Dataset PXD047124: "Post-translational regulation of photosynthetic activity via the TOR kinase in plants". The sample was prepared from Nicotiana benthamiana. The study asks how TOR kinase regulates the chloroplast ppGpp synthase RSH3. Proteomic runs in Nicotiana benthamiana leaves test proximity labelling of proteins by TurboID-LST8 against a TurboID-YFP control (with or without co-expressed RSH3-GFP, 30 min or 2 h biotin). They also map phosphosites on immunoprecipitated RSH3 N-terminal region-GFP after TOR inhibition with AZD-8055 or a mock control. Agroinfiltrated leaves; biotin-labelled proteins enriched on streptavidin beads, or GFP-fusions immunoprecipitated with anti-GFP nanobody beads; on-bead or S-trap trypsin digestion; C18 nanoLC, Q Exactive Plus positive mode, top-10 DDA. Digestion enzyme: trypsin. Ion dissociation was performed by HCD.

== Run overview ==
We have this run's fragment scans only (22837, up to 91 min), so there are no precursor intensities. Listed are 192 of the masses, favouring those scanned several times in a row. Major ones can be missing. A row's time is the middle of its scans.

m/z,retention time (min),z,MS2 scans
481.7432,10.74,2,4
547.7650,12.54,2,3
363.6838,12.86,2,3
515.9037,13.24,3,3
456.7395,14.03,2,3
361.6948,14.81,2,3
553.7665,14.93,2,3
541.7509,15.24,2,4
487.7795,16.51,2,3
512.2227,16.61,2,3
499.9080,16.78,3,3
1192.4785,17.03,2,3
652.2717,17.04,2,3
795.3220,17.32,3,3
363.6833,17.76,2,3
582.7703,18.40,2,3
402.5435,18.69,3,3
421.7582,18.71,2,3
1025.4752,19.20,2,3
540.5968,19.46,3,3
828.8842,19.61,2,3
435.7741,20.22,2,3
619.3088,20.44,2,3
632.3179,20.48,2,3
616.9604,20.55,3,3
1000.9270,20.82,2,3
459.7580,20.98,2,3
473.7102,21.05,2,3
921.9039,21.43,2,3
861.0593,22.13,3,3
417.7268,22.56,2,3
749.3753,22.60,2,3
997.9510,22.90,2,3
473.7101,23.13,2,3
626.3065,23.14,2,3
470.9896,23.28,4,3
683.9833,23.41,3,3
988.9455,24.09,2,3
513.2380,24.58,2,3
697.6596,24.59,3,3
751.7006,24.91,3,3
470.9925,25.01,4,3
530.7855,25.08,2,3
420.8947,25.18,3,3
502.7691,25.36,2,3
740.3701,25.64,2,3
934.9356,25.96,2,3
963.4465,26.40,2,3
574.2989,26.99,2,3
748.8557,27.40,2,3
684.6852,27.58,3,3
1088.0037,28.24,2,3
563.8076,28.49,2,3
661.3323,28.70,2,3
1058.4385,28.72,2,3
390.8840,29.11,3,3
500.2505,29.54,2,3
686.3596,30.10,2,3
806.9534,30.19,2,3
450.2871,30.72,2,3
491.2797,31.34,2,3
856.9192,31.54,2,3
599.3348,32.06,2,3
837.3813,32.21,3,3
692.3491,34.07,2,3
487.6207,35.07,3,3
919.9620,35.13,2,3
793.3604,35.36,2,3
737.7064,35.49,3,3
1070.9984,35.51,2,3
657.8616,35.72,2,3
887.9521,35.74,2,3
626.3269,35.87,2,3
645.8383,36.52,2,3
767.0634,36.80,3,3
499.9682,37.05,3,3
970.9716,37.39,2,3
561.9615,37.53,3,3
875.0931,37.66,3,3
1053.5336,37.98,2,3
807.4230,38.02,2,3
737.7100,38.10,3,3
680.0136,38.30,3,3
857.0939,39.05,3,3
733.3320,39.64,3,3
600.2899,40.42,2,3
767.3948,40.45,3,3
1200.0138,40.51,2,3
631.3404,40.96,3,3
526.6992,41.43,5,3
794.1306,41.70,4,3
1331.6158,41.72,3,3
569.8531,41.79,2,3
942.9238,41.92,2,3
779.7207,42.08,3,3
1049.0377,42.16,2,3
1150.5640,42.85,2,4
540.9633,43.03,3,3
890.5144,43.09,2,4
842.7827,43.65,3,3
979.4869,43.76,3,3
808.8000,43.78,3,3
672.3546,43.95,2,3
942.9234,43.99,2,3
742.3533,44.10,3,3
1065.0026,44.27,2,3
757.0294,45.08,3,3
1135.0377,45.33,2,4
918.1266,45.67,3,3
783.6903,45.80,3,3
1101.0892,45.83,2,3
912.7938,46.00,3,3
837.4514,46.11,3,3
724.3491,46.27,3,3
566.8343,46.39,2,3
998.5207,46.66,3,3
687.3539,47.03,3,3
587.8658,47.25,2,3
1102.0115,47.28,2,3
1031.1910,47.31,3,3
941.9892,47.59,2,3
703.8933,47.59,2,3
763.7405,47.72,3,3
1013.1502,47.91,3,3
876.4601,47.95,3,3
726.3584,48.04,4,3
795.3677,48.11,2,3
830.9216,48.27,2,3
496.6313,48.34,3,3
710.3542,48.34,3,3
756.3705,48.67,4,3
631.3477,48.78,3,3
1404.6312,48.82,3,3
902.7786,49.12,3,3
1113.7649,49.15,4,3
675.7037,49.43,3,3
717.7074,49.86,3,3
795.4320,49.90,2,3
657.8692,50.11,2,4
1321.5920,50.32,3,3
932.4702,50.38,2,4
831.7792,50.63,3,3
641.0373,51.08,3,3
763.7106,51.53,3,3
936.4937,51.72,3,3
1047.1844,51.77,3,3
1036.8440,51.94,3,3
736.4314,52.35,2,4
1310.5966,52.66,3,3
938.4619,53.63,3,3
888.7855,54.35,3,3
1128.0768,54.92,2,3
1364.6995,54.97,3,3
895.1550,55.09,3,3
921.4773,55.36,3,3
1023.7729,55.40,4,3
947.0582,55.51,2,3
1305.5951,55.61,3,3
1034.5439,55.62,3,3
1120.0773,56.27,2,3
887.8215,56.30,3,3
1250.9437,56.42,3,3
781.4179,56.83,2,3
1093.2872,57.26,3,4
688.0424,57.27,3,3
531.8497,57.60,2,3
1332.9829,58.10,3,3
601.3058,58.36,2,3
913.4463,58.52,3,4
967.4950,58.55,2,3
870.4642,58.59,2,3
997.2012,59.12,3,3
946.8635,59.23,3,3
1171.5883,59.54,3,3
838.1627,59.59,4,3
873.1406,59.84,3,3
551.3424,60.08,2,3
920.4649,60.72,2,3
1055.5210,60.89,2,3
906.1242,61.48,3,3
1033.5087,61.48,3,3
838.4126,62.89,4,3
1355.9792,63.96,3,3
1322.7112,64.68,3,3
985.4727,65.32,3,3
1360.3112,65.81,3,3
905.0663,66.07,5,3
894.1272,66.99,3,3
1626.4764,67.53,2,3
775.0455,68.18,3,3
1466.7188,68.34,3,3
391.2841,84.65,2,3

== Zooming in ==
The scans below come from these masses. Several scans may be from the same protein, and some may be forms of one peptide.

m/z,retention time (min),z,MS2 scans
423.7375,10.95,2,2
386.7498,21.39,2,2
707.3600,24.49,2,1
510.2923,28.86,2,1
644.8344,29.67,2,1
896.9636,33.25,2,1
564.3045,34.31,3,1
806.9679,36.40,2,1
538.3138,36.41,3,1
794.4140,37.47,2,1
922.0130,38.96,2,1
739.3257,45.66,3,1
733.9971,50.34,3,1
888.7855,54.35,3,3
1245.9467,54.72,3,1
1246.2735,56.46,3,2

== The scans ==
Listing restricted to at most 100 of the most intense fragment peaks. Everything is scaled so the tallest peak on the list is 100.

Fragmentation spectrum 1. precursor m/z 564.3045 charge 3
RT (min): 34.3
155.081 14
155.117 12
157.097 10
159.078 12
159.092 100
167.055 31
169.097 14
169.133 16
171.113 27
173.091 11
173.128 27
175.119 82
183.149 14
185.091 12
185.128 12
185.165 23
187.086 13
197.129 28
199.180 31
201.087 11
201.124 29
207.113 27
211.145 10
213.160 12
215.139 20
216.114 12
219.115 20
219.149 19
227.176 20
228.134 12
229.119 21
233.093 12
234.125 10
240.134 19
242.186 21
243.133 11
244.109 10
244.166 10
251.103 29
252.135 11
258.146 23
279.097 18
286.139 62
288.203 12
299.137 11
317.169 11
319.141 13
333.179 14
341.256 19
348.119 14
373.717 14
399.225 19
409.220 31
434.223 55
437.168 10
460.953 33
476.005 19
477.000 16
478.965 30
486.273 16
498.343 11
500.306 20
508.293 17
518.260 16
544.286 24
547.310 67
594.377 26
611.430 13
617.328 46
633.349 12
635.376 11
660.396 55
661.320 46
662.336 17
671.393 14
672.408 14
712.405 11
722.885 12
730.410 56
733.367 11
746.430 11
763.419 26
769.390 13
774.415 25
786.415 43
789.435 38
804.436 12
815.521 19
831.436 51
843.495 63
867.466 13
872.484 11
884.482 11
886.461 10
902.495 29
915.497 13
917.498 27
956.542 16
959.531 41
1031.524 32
Interpretation: FVREELGAELLTGEK (99%)
Protein: Phenylalanine ammonia-lyase (P45733, Nicotiana tabacum)
Assignments: 219.149 a2, 258.146 y2-H2O, 333.179 y3, 434.223 y4, 547.310 y5, 660.396 y6, 661.320 b5, 722.885 y13^2, 763.419 y14-H2O^2, 774.415 b6, 789.435 y7, 831.436 b7, 917.498 y9, 1031.524 b9

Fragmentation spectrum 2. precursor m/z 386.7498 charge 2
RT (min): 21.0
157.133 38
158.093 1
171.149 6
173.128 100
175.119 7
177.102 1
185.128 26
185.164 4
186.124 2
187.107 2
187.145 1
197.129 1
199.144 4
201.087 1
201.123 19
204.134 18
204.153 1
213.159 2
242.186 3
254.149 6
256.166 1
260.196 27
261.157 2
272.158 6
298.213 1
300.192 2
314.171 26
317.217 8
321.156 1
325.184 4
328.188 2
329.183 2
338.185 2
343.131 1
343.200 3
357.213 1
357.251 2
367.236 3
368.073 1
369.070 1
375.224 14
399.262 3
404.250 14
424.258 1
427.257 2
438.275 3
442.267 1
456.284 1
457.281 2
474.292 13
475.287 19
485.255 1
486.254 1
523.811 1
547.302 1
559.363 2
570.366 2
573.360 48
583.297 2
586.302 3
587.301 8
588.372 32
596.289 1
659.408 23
Interpretation: LALASIGK (99%)
Protein: Phenylalanine ammonia-lyase (P45733, Nicotiana tabacum) (or a close relative)
Assignments: 157.133 a2, 185.128 b2, 186.124 y2-H2O, 187.107 y2-NH3, 204.134 y2, 254.149 int(LAS-H2O), 256.166 int(ALA), 272.158 int(LAS), 298.213 b3, 300.192 y3-NH3, 317.217 y3, 329.183 int(ASIG), 343.200 int(ALAS), 404.250 y4, 438.275 b5-H2O, 456.284 b5, 457.281 y5-H2O, 475.287 y5, 570.366 y6-H2O, 588.372 y6, 659.408 y7

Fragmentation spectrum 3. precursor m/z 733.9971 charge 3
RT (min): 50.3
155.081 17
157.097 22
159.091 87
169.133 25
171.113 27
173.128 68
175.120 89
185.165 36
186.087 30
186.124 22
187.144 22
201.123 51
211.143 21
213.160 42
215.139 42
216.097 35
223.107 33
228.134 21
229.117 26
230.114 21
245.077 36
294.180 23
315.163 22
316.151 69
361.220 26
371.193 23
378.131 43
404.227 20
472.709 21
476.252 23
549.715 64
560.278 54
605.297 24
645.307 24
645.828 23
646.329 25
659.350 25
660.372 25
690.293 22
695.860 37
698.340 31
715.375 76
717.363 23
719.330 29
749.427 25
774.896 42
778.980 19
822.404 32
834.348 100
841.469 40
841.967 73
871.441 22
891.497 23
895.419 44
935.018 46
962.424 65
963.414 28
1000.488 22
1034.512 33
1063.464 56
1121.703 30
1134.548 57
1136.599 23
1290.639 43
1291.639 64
Interpretation: SDIMSIFDDLTQDDQDSVR (90%)
Protein: Serine/threonine-protein phosphatase 2A 65 kDa regulatory subunit A beta isoform (LOC104217882, A0A1U7VVT0, Nicotiana sylvestris)
Assignments: 175.120 y1, 230.114 y4-NH3^2, 316.151 b3, 361.220 y3, 378.131 int(FDD), 472.709 y8-H2O^2, 476.252 y4, 719.330 y6, 834.348 y7, 962.424 y8, 1063.464 y9

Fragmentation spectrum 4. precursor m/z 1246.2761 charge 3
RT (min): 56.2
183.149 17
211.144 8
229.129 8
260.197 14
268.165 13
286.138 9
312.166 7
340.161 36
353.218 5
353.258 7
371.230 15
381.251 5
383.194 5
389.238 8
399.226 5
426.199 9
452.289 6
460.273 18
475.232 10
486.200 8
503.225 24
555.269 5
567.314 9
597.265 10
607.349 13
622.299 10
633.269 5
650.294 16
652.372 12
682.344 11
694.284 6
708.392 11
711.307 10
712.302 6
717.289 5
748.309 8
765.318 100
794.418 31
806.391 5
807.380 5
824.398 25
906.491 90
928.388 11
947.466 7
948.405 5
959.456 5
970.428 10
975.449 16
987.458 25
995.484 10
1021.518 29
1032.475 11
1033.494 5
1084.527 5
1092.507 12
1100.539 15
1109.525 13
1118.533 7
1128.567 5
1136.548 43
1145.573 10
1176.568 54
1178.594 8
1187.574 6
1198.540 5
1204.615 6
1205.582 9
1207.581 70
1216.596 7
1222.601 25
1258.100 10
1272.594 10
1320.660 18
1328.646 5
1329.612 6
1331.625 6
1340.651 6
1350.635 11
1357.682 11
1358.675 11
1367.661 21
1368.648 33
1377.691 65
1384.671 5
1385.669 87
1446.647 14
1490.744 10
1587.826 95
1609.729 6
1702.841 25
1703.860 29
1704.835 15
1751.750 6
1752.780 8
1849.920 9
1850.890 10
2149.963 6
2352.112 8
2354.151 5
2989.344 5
Interpretation: IN(deam)GLPGVGDGNNLYPGGQYFDPLGLADDPTTFAELK (95%)
Protein: a variant or close relative of Chlorophyll a-b binding protein, chloroplastic (LOC104242912, A0A1U7XZL5, Nicotiana sylvestris)
Assignments: 183.149 int(LP-CO), 211.144 int(LP), 260.197 y2, 268.165 int(GLP), 286.138 b3, 340.161 int(PGGQ), 371.230 y3-H2O, 381.251 int(PLGL), 383.194 int(N(deam)GLP), 389.238 y3, 399.226 b4, 426.199 int(PGVGD), 452.289 int(PLGLA), 460.273 y4, 503.225 int(PGGQY), 567.314 int(PLGLAD), 607.349 y5, 650.294 int(PGGQYF), 652.372 b7, 708.392 y6, 794.418 y15^2, 806.391 b9-H2O, 807.380 b9-NH3, 906.491 y8, 995.484 b11, 1021.518 y9, 1092.507 b12-NH3, 1109.525 b12, 1118.533 y10-H2O, 1136.548 y10, 1176.568 y22^2, 1204.615 b13-H2O, 1205.582 b13-NH3, 1207.581 y11, 1222.601 b13, 1258.100 y23^2, 1320.660 y12, 1367.661 b14-H2O, 1368.648 b14-NH3, 1377.691 y13, 1385.669 b14, 1490.744 y14, 1587.826 y15, 1702.841 y16, 1849.920 y17, 2149.963 b21, 2352.112 y22

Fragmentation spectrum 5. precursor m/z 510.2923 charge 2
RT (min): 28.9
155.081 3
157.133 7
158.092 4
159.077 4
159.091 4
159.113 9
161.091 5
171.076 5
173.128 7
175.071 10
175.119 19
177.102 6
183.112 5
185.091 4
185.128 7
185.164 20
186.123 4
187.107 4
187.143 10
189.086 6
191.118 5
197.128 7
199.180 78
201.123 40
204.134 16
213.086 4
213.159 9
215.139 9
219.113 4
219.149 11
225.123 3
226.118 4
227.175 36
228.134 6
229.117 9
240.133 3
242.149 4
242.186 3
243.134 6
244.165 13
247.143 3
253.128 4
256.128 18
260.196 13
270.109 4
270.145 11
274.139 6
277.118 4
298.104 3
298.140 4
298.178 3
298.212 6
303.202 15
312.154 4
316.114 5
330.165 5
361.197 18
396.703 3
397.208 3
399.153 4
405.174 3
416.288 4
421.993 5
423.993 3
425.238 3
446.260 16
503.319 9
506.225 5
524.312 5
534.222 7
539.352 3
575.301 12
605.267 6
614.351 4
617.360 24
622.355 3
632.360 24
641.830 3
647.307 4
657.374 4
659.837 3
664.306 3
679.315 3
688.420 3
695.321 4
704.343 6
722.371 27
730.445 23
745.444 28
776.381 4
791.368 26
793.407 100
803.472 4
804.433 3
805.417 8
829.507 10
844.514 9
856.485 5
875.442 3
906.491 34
Interpretation: ILAFEGELK (99%)
Protein: Phenylalanine ammonia-lyase (P45733, Nicotiana tabacum)
Assignments: 199.180 a2, 227.175 b2, 242.186 y2-H2O, 260.196 y2, 298.104 int(EGE-H2O), 298.212 b3, 316.114 int(EGE), 397.208 y7^2, 405.174 int(AFEG), 446.260 y4, 575.301 y5, 722.371 y6, 776.381 y7-NH3, 793.407 y7, 906.491 y8

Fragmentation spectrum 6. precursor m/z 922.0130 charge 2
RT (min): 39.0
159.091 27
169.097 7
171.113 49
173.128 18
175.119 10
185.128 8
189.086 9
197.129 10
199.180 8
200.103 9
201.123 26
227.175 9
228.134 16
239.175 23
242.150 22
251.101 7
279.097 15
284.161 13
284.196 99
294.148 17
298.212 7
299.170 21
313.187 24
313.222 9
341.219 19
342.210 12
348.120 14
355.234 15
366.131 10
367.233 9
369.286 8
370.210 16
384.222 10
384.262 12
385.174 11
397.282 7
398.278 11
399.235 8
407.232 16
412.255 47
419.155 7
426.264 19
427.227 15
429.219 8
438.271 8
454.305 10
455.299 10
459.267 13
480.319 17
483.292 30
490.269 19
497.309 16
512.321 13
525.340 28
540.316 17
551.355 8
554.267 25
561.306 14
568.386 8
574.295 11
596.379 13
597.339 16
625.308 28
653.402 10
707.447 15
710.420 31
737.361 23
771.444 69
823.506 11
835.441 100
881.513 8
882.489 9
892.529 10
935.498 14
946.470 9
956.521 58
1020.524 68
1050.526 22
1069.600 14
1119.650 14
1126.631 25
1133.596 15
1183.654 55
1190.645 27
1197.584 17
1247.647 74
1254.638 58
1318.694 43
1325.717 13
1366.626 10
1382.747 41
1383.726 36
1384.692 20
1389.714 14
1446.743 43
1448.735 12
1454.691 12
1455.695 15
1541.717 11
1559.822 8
Interpretation: VAILGAAGGIGQPLAM(ox)LM(ox)K (99%)
Protein: malate dehydrogenase (LOC107797501, A0A1S4AGW0, Nicotiana tabacum)
Assignments: 171.113 b2, 200.103 int(GAA), 228.134 int(GGI), 242.150 int(LGA), 284.196 b3, 294.148 y2, 298.212 int(AIL), 299.170 int(IGQ), 313.187 int(LGAA), 355.234 int(AILG), 369.286 a4, 397.282 b4, 407.232 y3, 429.219 int(PLAM(ox)), 454.305 b5, 490.269 y4-CH4SO, 525.340 b6, 554.267 y4, 561.306 y5-CH4SO, 568.386 a7, 596.379 b7, 625.308 y5, 653.402 b8, 710.420 b9, 771.444 y7-CH4SO, 823.506 b10, 835.441 y7, 946.470 y8-NH3, 956.521 y9-CH4SO, 1020.524 y9, 1126.631 y11-CH4SO, 1133.596 y10, 1183.654 y12-CH4SO, 1247.647 y12, 1318.694 y13, 1325.717 y14-CH4SO, 1382.747 y15-CH4SO, 1389.714 y14, 1446.743 y15, 1559.822 y16

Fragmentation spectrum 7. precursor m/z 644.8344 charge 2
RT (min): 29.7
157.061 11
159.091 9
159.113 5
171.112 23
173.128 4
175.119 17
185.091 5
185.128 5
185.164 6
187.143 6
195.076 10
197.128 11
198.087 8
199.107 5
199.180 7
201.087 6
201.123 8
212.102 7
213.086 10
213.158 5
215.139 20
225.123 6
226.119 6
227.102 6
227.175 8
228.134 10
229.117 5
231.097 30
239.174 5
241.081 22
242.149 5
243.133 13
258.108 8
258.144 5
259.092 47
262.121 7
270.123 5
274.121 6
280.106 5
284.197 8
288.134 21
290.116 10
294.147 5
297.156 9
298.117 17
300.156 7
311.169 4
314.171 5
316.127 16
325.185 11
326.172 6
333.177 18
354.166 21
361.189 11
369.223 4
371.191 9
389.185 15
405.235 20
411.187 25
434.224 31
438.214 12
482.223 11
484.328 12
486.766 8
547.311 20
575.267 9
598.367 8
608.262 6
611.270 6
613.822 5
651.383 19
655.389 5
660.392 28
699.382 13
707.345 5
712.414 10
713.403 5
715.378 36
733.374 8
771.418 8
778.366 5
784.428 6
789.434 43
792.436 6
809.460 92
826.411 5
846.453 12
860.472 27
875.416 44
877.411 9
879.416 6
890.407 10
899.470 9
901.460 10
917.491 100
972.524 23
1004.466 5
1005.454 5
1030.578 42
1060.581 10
Against scan 1, the neutral mass is about 402.24 Da lighter. Shared peaks include that scan's y3, y4, y5, y6, y7 and y9.
Interpretation: EELGAELLTGEK (99%)
Protein: Phenylalanine ammonia-lyase (P45733, Nicotiana tabacum)
Assignments: 231.097 a2, 241.081 b2-H2O, 242.149 int(LGA), 258.108 int(GAE), 258.144 y2-H2O, 259.092 b2, 300.156 int(ELG), 314.171 int(AEL), 333.177 y3, 354.166 b3-H2O, 371.191 int(ELGA), 411.187 b4-H2O, 434.224 y4, 482.223 b5-H2O, 547.311 y5, 611.270 b6-H2O, 660.392 y6, 771.418 y7-H2O, 789.434 y7, 860.472 y8, 917.491 y9, 1030.578 y10

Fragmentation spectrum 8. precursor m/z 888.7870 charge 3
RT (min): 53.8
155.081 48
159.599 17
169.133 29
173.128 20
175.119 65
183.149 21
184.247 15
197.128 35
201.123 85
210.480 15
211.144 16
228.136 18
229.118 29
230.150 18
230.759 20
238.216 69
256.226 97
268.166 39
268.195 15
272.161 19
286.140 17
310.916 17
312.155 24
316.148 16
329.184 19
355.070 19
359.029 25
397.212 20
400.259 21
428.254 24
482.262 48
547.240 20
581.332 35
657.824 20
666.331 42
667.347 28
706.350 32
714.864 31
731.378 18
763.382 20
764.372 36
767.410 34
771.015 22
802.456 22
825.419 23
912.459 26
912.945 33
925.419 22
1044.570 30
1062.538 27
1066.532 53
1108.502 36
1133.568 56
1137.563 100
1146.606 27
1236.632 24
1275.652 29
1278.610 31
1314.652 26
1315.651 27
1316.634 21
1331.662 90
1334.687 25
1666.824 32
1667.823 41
Interpretation: GPLENLLDHLDNPVANNAWVYATK (90%)
Protein: Chlorophyll a-b binding protein, chloroplastic (LOC104242912, A0A1U7XZL5, Nicotiana sylvestris)
Assignments: 155.081 b2, 230.150 y2-H2O, 268.166 b3, 397.212 b4, 482.262 y4, 581.332 y5, 657.824 b12-NH3^2, 666.331 b12^2, 667.347 y12^2, 706.350 b13-NH3^2, 714.864 b13^2, 767.410 y6, 1066.532 y9, 1137.563 y10, 1236.632 y11, 1314.652 b12-NH3, 1315.651 b12-NH3 isotope, 1331.662 b12

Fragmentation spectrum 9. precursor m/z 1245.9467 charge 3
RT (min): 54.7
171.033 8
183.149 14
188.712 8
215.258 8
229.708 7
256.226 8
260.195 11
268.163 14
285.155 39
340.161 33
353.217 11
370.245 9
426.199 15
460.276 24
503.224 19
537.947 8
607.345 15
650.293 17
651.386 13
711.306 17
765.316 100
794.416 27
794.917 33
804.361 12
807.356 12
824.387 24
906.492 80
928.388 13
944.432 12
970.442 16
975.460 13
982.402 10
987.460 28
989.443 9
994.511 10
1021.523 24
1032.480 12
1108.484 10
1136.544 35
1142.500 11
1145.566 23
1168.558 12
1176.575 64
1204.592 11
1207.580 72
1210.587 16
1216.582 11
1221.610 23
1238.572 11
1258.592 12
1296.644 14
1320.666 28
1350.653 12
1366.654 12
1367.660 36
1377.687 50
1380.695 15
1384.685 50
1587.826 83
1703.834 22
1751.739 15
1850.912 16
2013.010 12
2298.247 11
Compared with scan 4, the neutral mass is about 0.99 Da lighter. Recurring here: that scan's y9, y10, y11, y12, y13, y15, y15^2 and y22^2. Shifted by that mass: scan 4's b3 to 285.155, b7 to 651.386, b13 to 1221.610, b14 to 1384.685.
Interpretation: INGLPGVGDGNNLYPGGQYFDPLGLADDPTTFAELK (90%)
Protein: a variant or close relative of Chlorophyll a-b binding protein, chloroplastic (LOC104242912, A0A1U7XZL5, Nicotiana sylvestris)
Assignments: 260.195 y2, 268.163 int(GLP), 285.155 b3, 340.161 int(PGGQ), 426.199 int(PGVGD), 460.276 y4, 503.224 int(PGGQY), 607.345 y5, 650.293 int(PGGQYF), 651.386 b7, 794.416 y15^2, 794.917 y15^2 isotope, 906.492 y8, 1021.523 y9, 1136.544 y10, 1176.575 y22^2, 1204.592 b13-NH3, 1207.580 y11, 1221.610 b13, 1320.666 y12, 1367.660 b14-NH3, 1377.687 y13, 1384.685 b14, 1587.826 y15

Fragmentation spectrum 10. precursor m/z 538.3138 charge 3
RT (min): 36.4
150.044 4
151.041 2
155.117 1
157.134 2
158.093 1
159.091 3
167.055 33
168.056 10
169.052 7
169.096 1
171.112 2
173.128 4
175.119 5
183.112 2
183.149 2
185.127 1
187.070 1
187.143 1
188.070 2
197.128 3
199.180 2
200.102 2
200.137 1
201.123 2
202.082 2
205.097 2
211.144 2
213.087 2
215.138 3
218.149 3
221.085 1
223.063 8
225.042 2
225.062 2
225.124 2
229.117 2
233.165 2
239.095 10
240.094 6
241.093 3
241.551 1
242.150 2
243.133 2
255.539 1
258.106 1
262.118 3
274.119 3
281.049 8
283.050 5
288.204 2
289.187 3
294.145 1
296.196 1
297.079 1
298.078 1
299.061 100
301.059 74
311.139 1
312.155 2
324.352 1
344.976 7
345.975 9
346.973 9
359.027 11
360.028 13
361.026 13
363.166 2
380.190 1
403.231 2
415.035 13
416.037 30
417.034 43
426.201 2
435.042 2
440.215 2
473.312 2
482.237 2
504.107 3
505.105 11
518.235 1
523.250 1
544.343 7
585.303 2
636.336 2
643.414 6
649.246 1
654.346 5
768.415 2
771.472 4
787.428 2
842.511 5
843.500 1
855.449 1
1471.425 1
Interpretation: LGGETLTVAQVAAIAAK (90%)
Protein: Phenylalanine ammonia-lyase (P45733, Nicotiana tabacum) (or a close relative)
Assignments: 171.112 b2, 200.137 a3, 201.123 y2-NH3, 218.149 y2, 289.187 y3, 440.215 b5-H2O, 473.312 y5, 544.343 y6, 643.414 y7, 654.346 b7-H2O, 771.472 y8, 842.511 y9

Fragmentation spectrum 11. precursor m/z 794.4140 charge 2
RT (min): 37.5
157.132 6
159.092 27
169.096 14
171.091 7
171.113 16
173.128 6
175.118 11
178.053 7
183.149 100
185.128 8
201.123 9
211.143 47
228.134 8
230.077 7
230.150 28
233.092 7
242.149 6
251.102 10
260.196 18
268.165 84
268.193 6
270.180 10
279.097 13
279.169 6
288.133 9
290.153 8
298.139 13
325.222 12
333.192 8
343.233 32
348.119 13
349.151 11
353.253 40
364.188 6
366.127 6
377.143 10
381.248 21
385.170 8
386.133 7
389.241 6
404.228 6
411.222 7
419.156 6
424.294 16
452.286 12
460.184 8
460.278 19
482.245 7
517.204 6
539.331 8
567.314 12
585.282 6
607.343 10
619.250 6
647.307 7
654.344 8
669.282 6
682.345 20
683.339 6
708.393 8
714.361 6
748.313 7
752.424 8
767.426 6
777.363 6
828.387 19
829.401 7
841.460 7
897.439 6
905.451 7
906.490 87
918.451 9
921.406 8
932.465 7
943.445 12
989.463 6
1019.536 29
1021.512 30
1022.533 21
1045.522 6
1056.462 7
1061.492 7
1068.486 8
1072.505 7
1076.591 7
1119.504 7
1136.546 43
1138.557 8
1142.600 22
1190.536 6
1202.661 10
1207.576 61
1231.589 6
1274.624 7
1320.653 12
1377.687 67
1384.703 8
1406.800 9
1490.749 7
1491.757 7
Compared with scan 9, this peptide measures about 2148.00 Da lighter. Shared peaks include that scan's y4, y5, y8, y9, y10, y11, y12 and y13.
Interpretation: PLGLADDPTTFAELK (99%)
Protein: Chlorophyll a-b binding protein, chloroplastic (LOC104242912, A0A1U7XZL5, Nicotiana sylvestris)
Assignments: 157.132 int(LA-CO), 171.113 int(LG), 183.149 a2, 185.128 int(LA), 211.143 b2, 242.149 int(GLA), 260.196 y2, 268.165 b3, 353.253 a4, 381.248 b4, 389.241 y3, 424.294 a5, 452.286 b5, 460.278 y4, 567.314 b6, 607.343 y5, 654.344 a7, 682.345 b7, 708.393 y6, 906.490 y8, 1021.512 y9, 1119.504 y10-NH3, 1136.546 y10, 1190.536 y11-NH3, 1207.576 y11, 1320.653 y12, 1377.687 y13, 1490.749 y14, 1491.757 y14 isotope

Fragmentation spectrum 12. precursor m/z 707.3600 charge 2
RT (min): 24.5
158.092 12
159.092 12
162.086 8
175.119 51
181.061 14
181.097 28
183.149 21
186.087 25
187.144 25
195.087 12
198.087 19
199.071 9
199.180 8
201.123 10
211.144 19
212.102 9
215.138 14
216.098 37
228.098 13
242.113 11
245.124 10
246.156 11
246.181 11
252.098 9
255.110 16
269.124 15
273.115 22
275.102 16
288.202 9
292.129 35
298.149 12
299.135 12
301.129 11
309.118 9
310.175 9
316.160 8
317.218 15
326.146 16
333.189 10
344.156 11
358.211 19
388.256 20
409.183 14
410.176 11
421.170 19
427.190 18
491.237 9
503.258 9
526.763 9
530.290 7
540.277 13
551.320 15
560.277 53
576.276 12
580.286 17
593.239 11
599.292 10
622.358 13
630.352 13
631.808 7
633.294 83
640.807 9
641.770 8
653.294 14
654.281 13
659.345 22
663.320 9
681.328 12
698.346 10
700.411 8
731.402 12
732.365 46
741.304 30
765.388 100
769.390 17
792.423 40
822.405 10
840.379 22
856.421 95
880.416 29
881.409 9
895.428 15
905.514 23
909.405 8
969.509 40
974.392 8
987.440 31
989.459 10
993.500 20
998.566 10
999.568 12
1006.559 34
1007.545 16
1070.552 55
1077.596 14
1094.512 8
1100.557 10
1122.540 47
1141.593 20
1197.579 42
Interpretation: GAGSATLSM(ox)AYAAVK (90%)
Protein: malate dehydrogenase (LOC107797501, A0A1S4AGW0, Nicotiana tabacum)
Assignments: 158.092 a3, 186.087 b3, 198.087 int(AGS-H2O), 216.098 int(AGS), 245.124 a4, 246.181 y2, 255.110 b4-H2O, 273.115 b4, 316.160 a5, 317.218 y3, 326.146 b5-H2O, 344.156 b5, 388.256 y4, 427.190 b6-H2O, 540.277 b7-H2O, 551.320 y5, 622.358 y6, 698.346 precursor-H2O^2, 769.390 y7, 792.423 y8-CH4SO, 856.421 y8, 905.514 y9-CH4SO, 969.509 y9, 1006.559 y10-CH4SO, 1070.552 y10, 1077.596 y11-CH4SO, 1141.593 y11

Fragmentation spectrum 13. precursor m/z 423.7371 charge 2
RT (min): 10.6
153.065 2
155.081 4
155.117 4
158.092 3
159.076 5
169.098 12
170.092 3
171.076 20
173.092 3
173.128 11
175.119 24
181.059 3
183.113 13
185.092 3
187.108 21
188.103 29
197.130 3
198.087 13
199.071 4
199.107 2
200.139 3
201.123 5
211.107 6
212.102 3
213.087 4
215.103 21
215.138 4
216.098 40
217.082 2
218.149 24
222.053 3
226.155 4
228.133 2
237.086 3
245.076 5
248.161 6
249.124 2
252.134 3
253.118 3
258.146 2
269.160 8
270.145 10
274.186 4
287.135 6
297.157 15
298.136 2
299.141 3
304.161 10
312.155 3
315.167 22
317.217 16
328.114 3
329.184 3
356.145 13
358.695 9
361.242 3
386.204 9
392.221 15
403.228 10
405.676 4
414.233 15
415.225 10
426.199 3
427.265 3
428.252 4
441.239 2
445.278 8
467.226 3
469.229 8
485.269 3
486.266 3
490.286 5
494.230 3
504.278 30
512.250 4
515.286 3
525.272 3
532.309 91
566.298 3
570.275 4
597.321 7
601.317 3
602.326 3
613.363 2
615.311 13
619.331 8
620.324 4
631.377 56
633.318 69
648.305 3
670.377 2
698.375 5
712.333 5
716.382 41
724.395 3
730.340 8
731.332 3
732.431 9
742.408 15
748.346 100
Interpretation: NTVSQVAK (99%)
Protein: Phenylalanine ammonia-lyase (P45733, Nicotiana tabacum) (or a close relative)
Assignments: 188.103 a2, 198.087 b2-H2O, 199.071 b2-NH3, 200.139 y2-H2O, 201.123 y2-NH3, 216.098 b2, 218.149 y2, 258.146 y5-NH3^2, 297.157 b3-H2O, 298.136 b3-NH3, 315.167 b3, 317.217 y3, 386.204 int(SQVA), 414.233 int(VSQV), 415.225 precursor-NH3^2, 427.265 y4-H2O, 428.252 y4-NH3, 445.278 y4, 512.250 b5-H2O, 515.286 y5-NH3, 532.309 y5, 613.363 y6-H2O, 631.377 y6, 732.431 y7
Probable second peptide in the scan: KPEEITK [z=2] - 226.155 b2, 248.161 y2, 361.242 y3, 490.286 y4, 597.321 b5, 619.331 y5, 698.375 b6, 716.382 y6

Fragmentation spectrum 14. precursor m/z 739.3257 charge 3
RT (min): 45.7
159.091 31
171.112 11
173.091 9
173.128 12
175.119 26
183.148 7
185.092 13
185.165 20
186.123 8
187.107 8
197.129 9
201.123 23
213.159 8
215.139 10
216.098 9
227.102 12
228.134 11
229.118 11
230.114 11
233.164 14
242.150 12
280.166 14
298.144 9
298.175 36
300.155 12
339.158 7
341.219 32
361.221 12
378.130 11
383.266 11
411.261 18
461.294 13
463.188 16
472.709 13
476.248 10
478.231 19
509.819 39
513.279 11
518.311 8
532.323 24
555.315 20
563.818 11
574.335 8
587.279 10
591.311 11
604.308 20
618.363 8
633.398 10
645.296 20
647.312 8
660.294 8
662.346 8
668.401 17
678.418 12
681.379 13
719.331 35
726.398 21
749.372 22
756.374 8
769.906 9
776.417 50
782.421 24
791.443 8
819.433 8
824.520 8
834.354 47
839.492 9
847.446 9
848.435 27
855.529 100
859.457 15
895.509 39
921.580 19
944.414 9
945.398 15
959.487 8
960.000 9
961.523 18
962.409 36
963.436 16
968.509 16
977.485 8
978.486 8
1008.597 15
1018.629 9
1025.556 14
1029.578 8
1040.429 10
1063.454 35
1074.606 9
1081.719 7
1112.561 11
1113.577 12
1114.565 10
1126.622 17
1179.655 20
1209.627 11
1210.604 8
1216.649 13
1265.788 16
Relative to scan 3, the neutral mass is about 15.99 Da heavier. The peaks in common include that scan's y1, y3, y4, y6, y7, y8 and y9.
Interpretation: SDIM(ox)SIFDDLTQDDQDSVR (99%)
Protein: Serine/threonine-protein phosphatase 2A 65 kDa regulatory subunit A beta isoform (LOC104217882, A0A1U7VVT0, Nicotiana sylvestris)
Assignments: 175.119 y1, 230.114 y4-NH3^2, 298.144 b3-H2O, 361.221 y3, 378.130 int(FDD), 463.188 b4, 472.709 y8-H2O^2, 476.248 y4, 587.279 y5-NH3, 604.308 y5, 645.296 b6-H2O, 719.331 y6, 834.354 y7, 944.414 y8-H2O, 945.398 y8-NH3, 962.409 y8, 1040.429 b9, 1063.454 y9

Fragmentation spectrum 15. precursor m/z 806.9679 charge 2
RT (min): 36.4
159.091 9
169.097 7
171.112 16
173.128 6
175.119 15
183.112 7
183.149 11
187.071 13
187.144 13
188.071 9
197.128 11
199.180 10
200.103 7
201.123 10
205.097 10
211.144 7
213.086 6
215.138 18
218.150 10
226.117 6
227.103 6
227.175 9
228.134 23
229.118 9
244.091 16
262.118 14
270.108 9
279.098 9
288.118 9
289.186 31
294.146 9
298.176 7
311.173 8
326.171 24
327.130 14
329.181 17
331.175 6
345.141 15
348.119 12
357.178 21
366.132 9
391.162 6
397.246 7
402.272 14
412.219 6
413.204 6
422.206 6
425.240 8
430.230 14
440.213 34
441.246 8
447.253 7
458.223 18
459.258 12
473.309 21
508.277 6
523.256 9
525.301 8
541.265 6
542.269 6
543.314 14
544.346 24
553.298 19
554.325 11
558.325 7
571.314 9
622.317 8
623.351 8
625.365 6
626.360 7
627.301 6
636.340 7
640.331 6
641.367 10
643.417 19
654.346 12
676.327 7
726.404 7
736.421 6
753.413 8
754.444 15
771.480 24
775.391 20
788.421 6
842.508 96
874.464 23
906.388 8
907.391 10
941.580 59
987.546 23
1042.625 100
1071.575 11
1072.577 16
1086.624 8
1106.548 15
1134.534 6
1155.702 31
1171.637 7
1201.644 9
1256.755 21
The same neutral mass as scan 10, at another charge and at about the same time. Recurring here: that scan's b2, y2, y3, y5, y6, y7, y8 and y9.
Interpretation: LGGETLTVAQVAAIAAK (99%)
Protein: Phenylalanine ammonia-lyase (P45733, Nicotiana tabacum) (or a close relative)
Assignments: 171.112 b2, 187.071 int(GE), 200.103 int(AQ), 201.123 y2-NH3, 218.150 y2, 228.134 b3, 244.091 int(GGE), 270.108 int(GET-H2O), 288.118 int(GET), 289.186 y3, 329.181 a4, 345.141 int(GGET), 357.178 b4, 402.272 y4, 430.230 a5, 440.213 b5-H2O, 458.223 b5, 473.309 y5, 543.314 a6, 544.346 y6, 553.298 b6-H2O, 571.314 b6, 643.417 y7, 654.346 b7-H2O, 753.413 b8-H2O, 754.444 y8-NH3, 771.480 y8, 842.508 y9, 941.580 y10, 1042.625 y11, 1155.702 y12, 1256.755 y13
Probable second peptide in the scan: LTTEM(ox)GEQVQIVGDDLLVTNPK [z=3] - 215.138 b2, 459.258 y4, 558.325 y5, 906.388 b8, 1071.575 y10

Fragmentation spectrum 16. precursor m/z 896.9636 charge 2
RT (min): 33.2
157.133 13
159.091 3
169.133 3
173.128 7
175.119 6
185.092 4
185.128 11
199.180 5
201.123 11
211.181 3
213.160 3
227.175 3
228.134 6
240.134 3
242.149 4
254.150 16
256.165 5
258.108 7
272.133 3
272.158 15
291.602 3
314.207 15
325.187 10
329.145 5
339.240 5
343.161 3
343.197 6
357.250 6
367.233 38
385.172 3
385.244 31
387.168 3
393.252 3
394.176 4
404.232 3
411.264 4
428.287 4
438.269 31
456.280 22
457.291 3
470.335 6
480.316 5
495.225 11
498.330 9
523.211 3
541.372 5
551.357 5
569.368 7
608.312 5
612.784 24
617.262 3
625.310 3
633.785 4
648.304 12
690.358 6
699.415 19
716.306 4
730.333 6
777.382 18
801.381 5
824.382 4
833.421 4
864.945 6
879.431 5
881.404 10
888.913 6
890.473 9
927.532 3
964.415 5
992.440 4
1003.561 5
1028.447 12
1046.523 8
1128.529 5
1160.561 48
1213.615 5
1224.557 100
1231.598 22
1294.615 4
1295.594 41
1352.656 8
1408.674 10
Interpretation: AISLLAPVM(ox)GSEITC(cam)SK (99%)
Protein: Serine/threonine-protein phosphatase 2A 65 kDa regulatory subunit A beta isoform (LOC104217882, A0A1U7VVT0, Nicotiana sylvestris)
Assignments: 157.133 a2, 173.128 int(IS-CO), 185.128 b2, 199.180 int(LL-CO), 201.123 int(IS), 227.175 int(LL), 254.150 b3-H2O, 272.158 b3, 314.207 int(ISL), 357.250 a4, 367.233 b4-H2O, 385.244 b4, 394.176 y3, 470.335 a5, 480.316 b5-H2O, 495.225 y4, 498.330 b5, 541.372 a6, 551.357 b6-H2O, 569.368 b6, 608.312 y5, 612.784 y11^2, 617.262 int(PVM(ox)GSE), 648.304 y12^2, 824.382 y7, 881.404 y8, 1028.447 y9, 1160.561 y11-CH4SO, 1224.557 y11, 1231.598 y12-CH4SO, 1295.594 y12, 1408.674 y13

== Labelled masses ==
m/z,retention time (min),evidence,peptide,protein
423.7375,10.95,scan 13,NTVSQVAK,Phenylalanine ammonia-lyase (P45733) (or a close relative)
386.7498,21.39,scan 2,LALASIGK,Phenylalanine ammonia-lyase (P45733) (or a close relative)
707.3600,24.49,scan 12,GAGSATLSM(ox)AYAAVK,malate dehydrogenase (A0A1S4AGW0)
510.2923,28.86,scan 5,ILAFEGELK,Phenylalanine ammonia-lyase (P45733)
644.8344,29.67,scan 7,EELGAELLTGEK,Phenylalanine ammonia-lyase (P45733)
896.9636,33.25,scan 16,AISLLAPVM(ox)GSEITC(cam)SK,Serine/threonine-protein phosphatase 2A 65 kDa regulatory subunit A beta isoform (A0A1U7VVT0)
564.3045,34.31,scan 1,FVREELGAELLTGEK,Phenylalanine ammonia-lyase (P45733)
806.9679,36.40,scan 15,LGGETLTVAQVAAIAAK,Phenylalanine ammonia-lyase (P45733) (or a close relative)
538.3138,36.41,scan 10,LGGETLTVAQVAAIAAK,Phenylalanine ammonia-lyase (P45733) (or a close relative)
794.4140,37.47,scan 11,PLGLADDPTTFAELK,"Chlorophyll a-b binding protein, chloroplastic (A0A1U7XZL5)"
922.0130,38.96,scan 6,VAILGAAGGIGQPLAM(ox)LM(ox)K,malate dehydrogenase (A0A1S4AGW0)
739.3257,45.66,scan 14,SDIM(ox)SIFDDLTQDDQDSVR,Serine/threonine-protein phosphatase 2A 65 kDa regulatory subunit A beta isoform (A0A1U7VVT0)
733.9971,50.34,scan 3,SDIMSIFDDLTQDDQDSVR,Serine/threonine-protein phosphatase 2A 65 kDa regulatory subunit A beta isoform (A0A1U7VVT0)
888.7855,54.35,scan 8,GPLENLLDHLDNPVANNAWVYATK,"Chlorophyll a-b binding protein, chloroplastic (A0A1U7XZL5)"
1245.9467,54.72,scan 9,INGLPGVGDGNNLYPGGQYFDPLGLADDPTTFAELK,"a variant or close relative of Chlorophyll a-b binding protein, chloroplastic (A0A1U7XZL5)"
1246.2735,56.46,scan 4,IN(deam)GLPGVGDGNNLYPGGQYFDPLGLADDPTTFAELK,"a variant or close relative of Chlorophyll a-b binding protein, chloroplastic (A0A1U7XZL5)"

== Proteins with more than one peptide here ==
- Scans 1, 2, 5, 7, 10, 13 and 15: 6 peptides of Phenylalanine ammonia-lyase (P45733, Nicotiana tabacum). These scans cover residues 52-68, 410-417, 534-541, 615-623 and 659-673 of its 712 residues. 3 of the peptides could also come from a close relative.
- Scans 3, 14 and 16: 2 peptides of Serine/threonine-protein phosphatase 2A 65 kDa regulatory subunit A beta isoform (LOC104217882, A0A1U7VVT0, Nicotiana sylvestris). These scans cover residues 201-219 and 498-514 of its 587 residues.
- Scans 4, 8, 9 and 11: 3 peptides of Chlorophyll a-b binding protein, chloroplastic (LOC104242912, A0A1U7XZL5, Nicotiana sylvestris) or of its close relatives.
- Scans 6 and 12: 2 peptides of malate dehydrogenase (LOC107797501, A0A1S4AGW0, Nicotiana tabacum). These scans cover residues 48-66 and 264-278 of its 357 residues.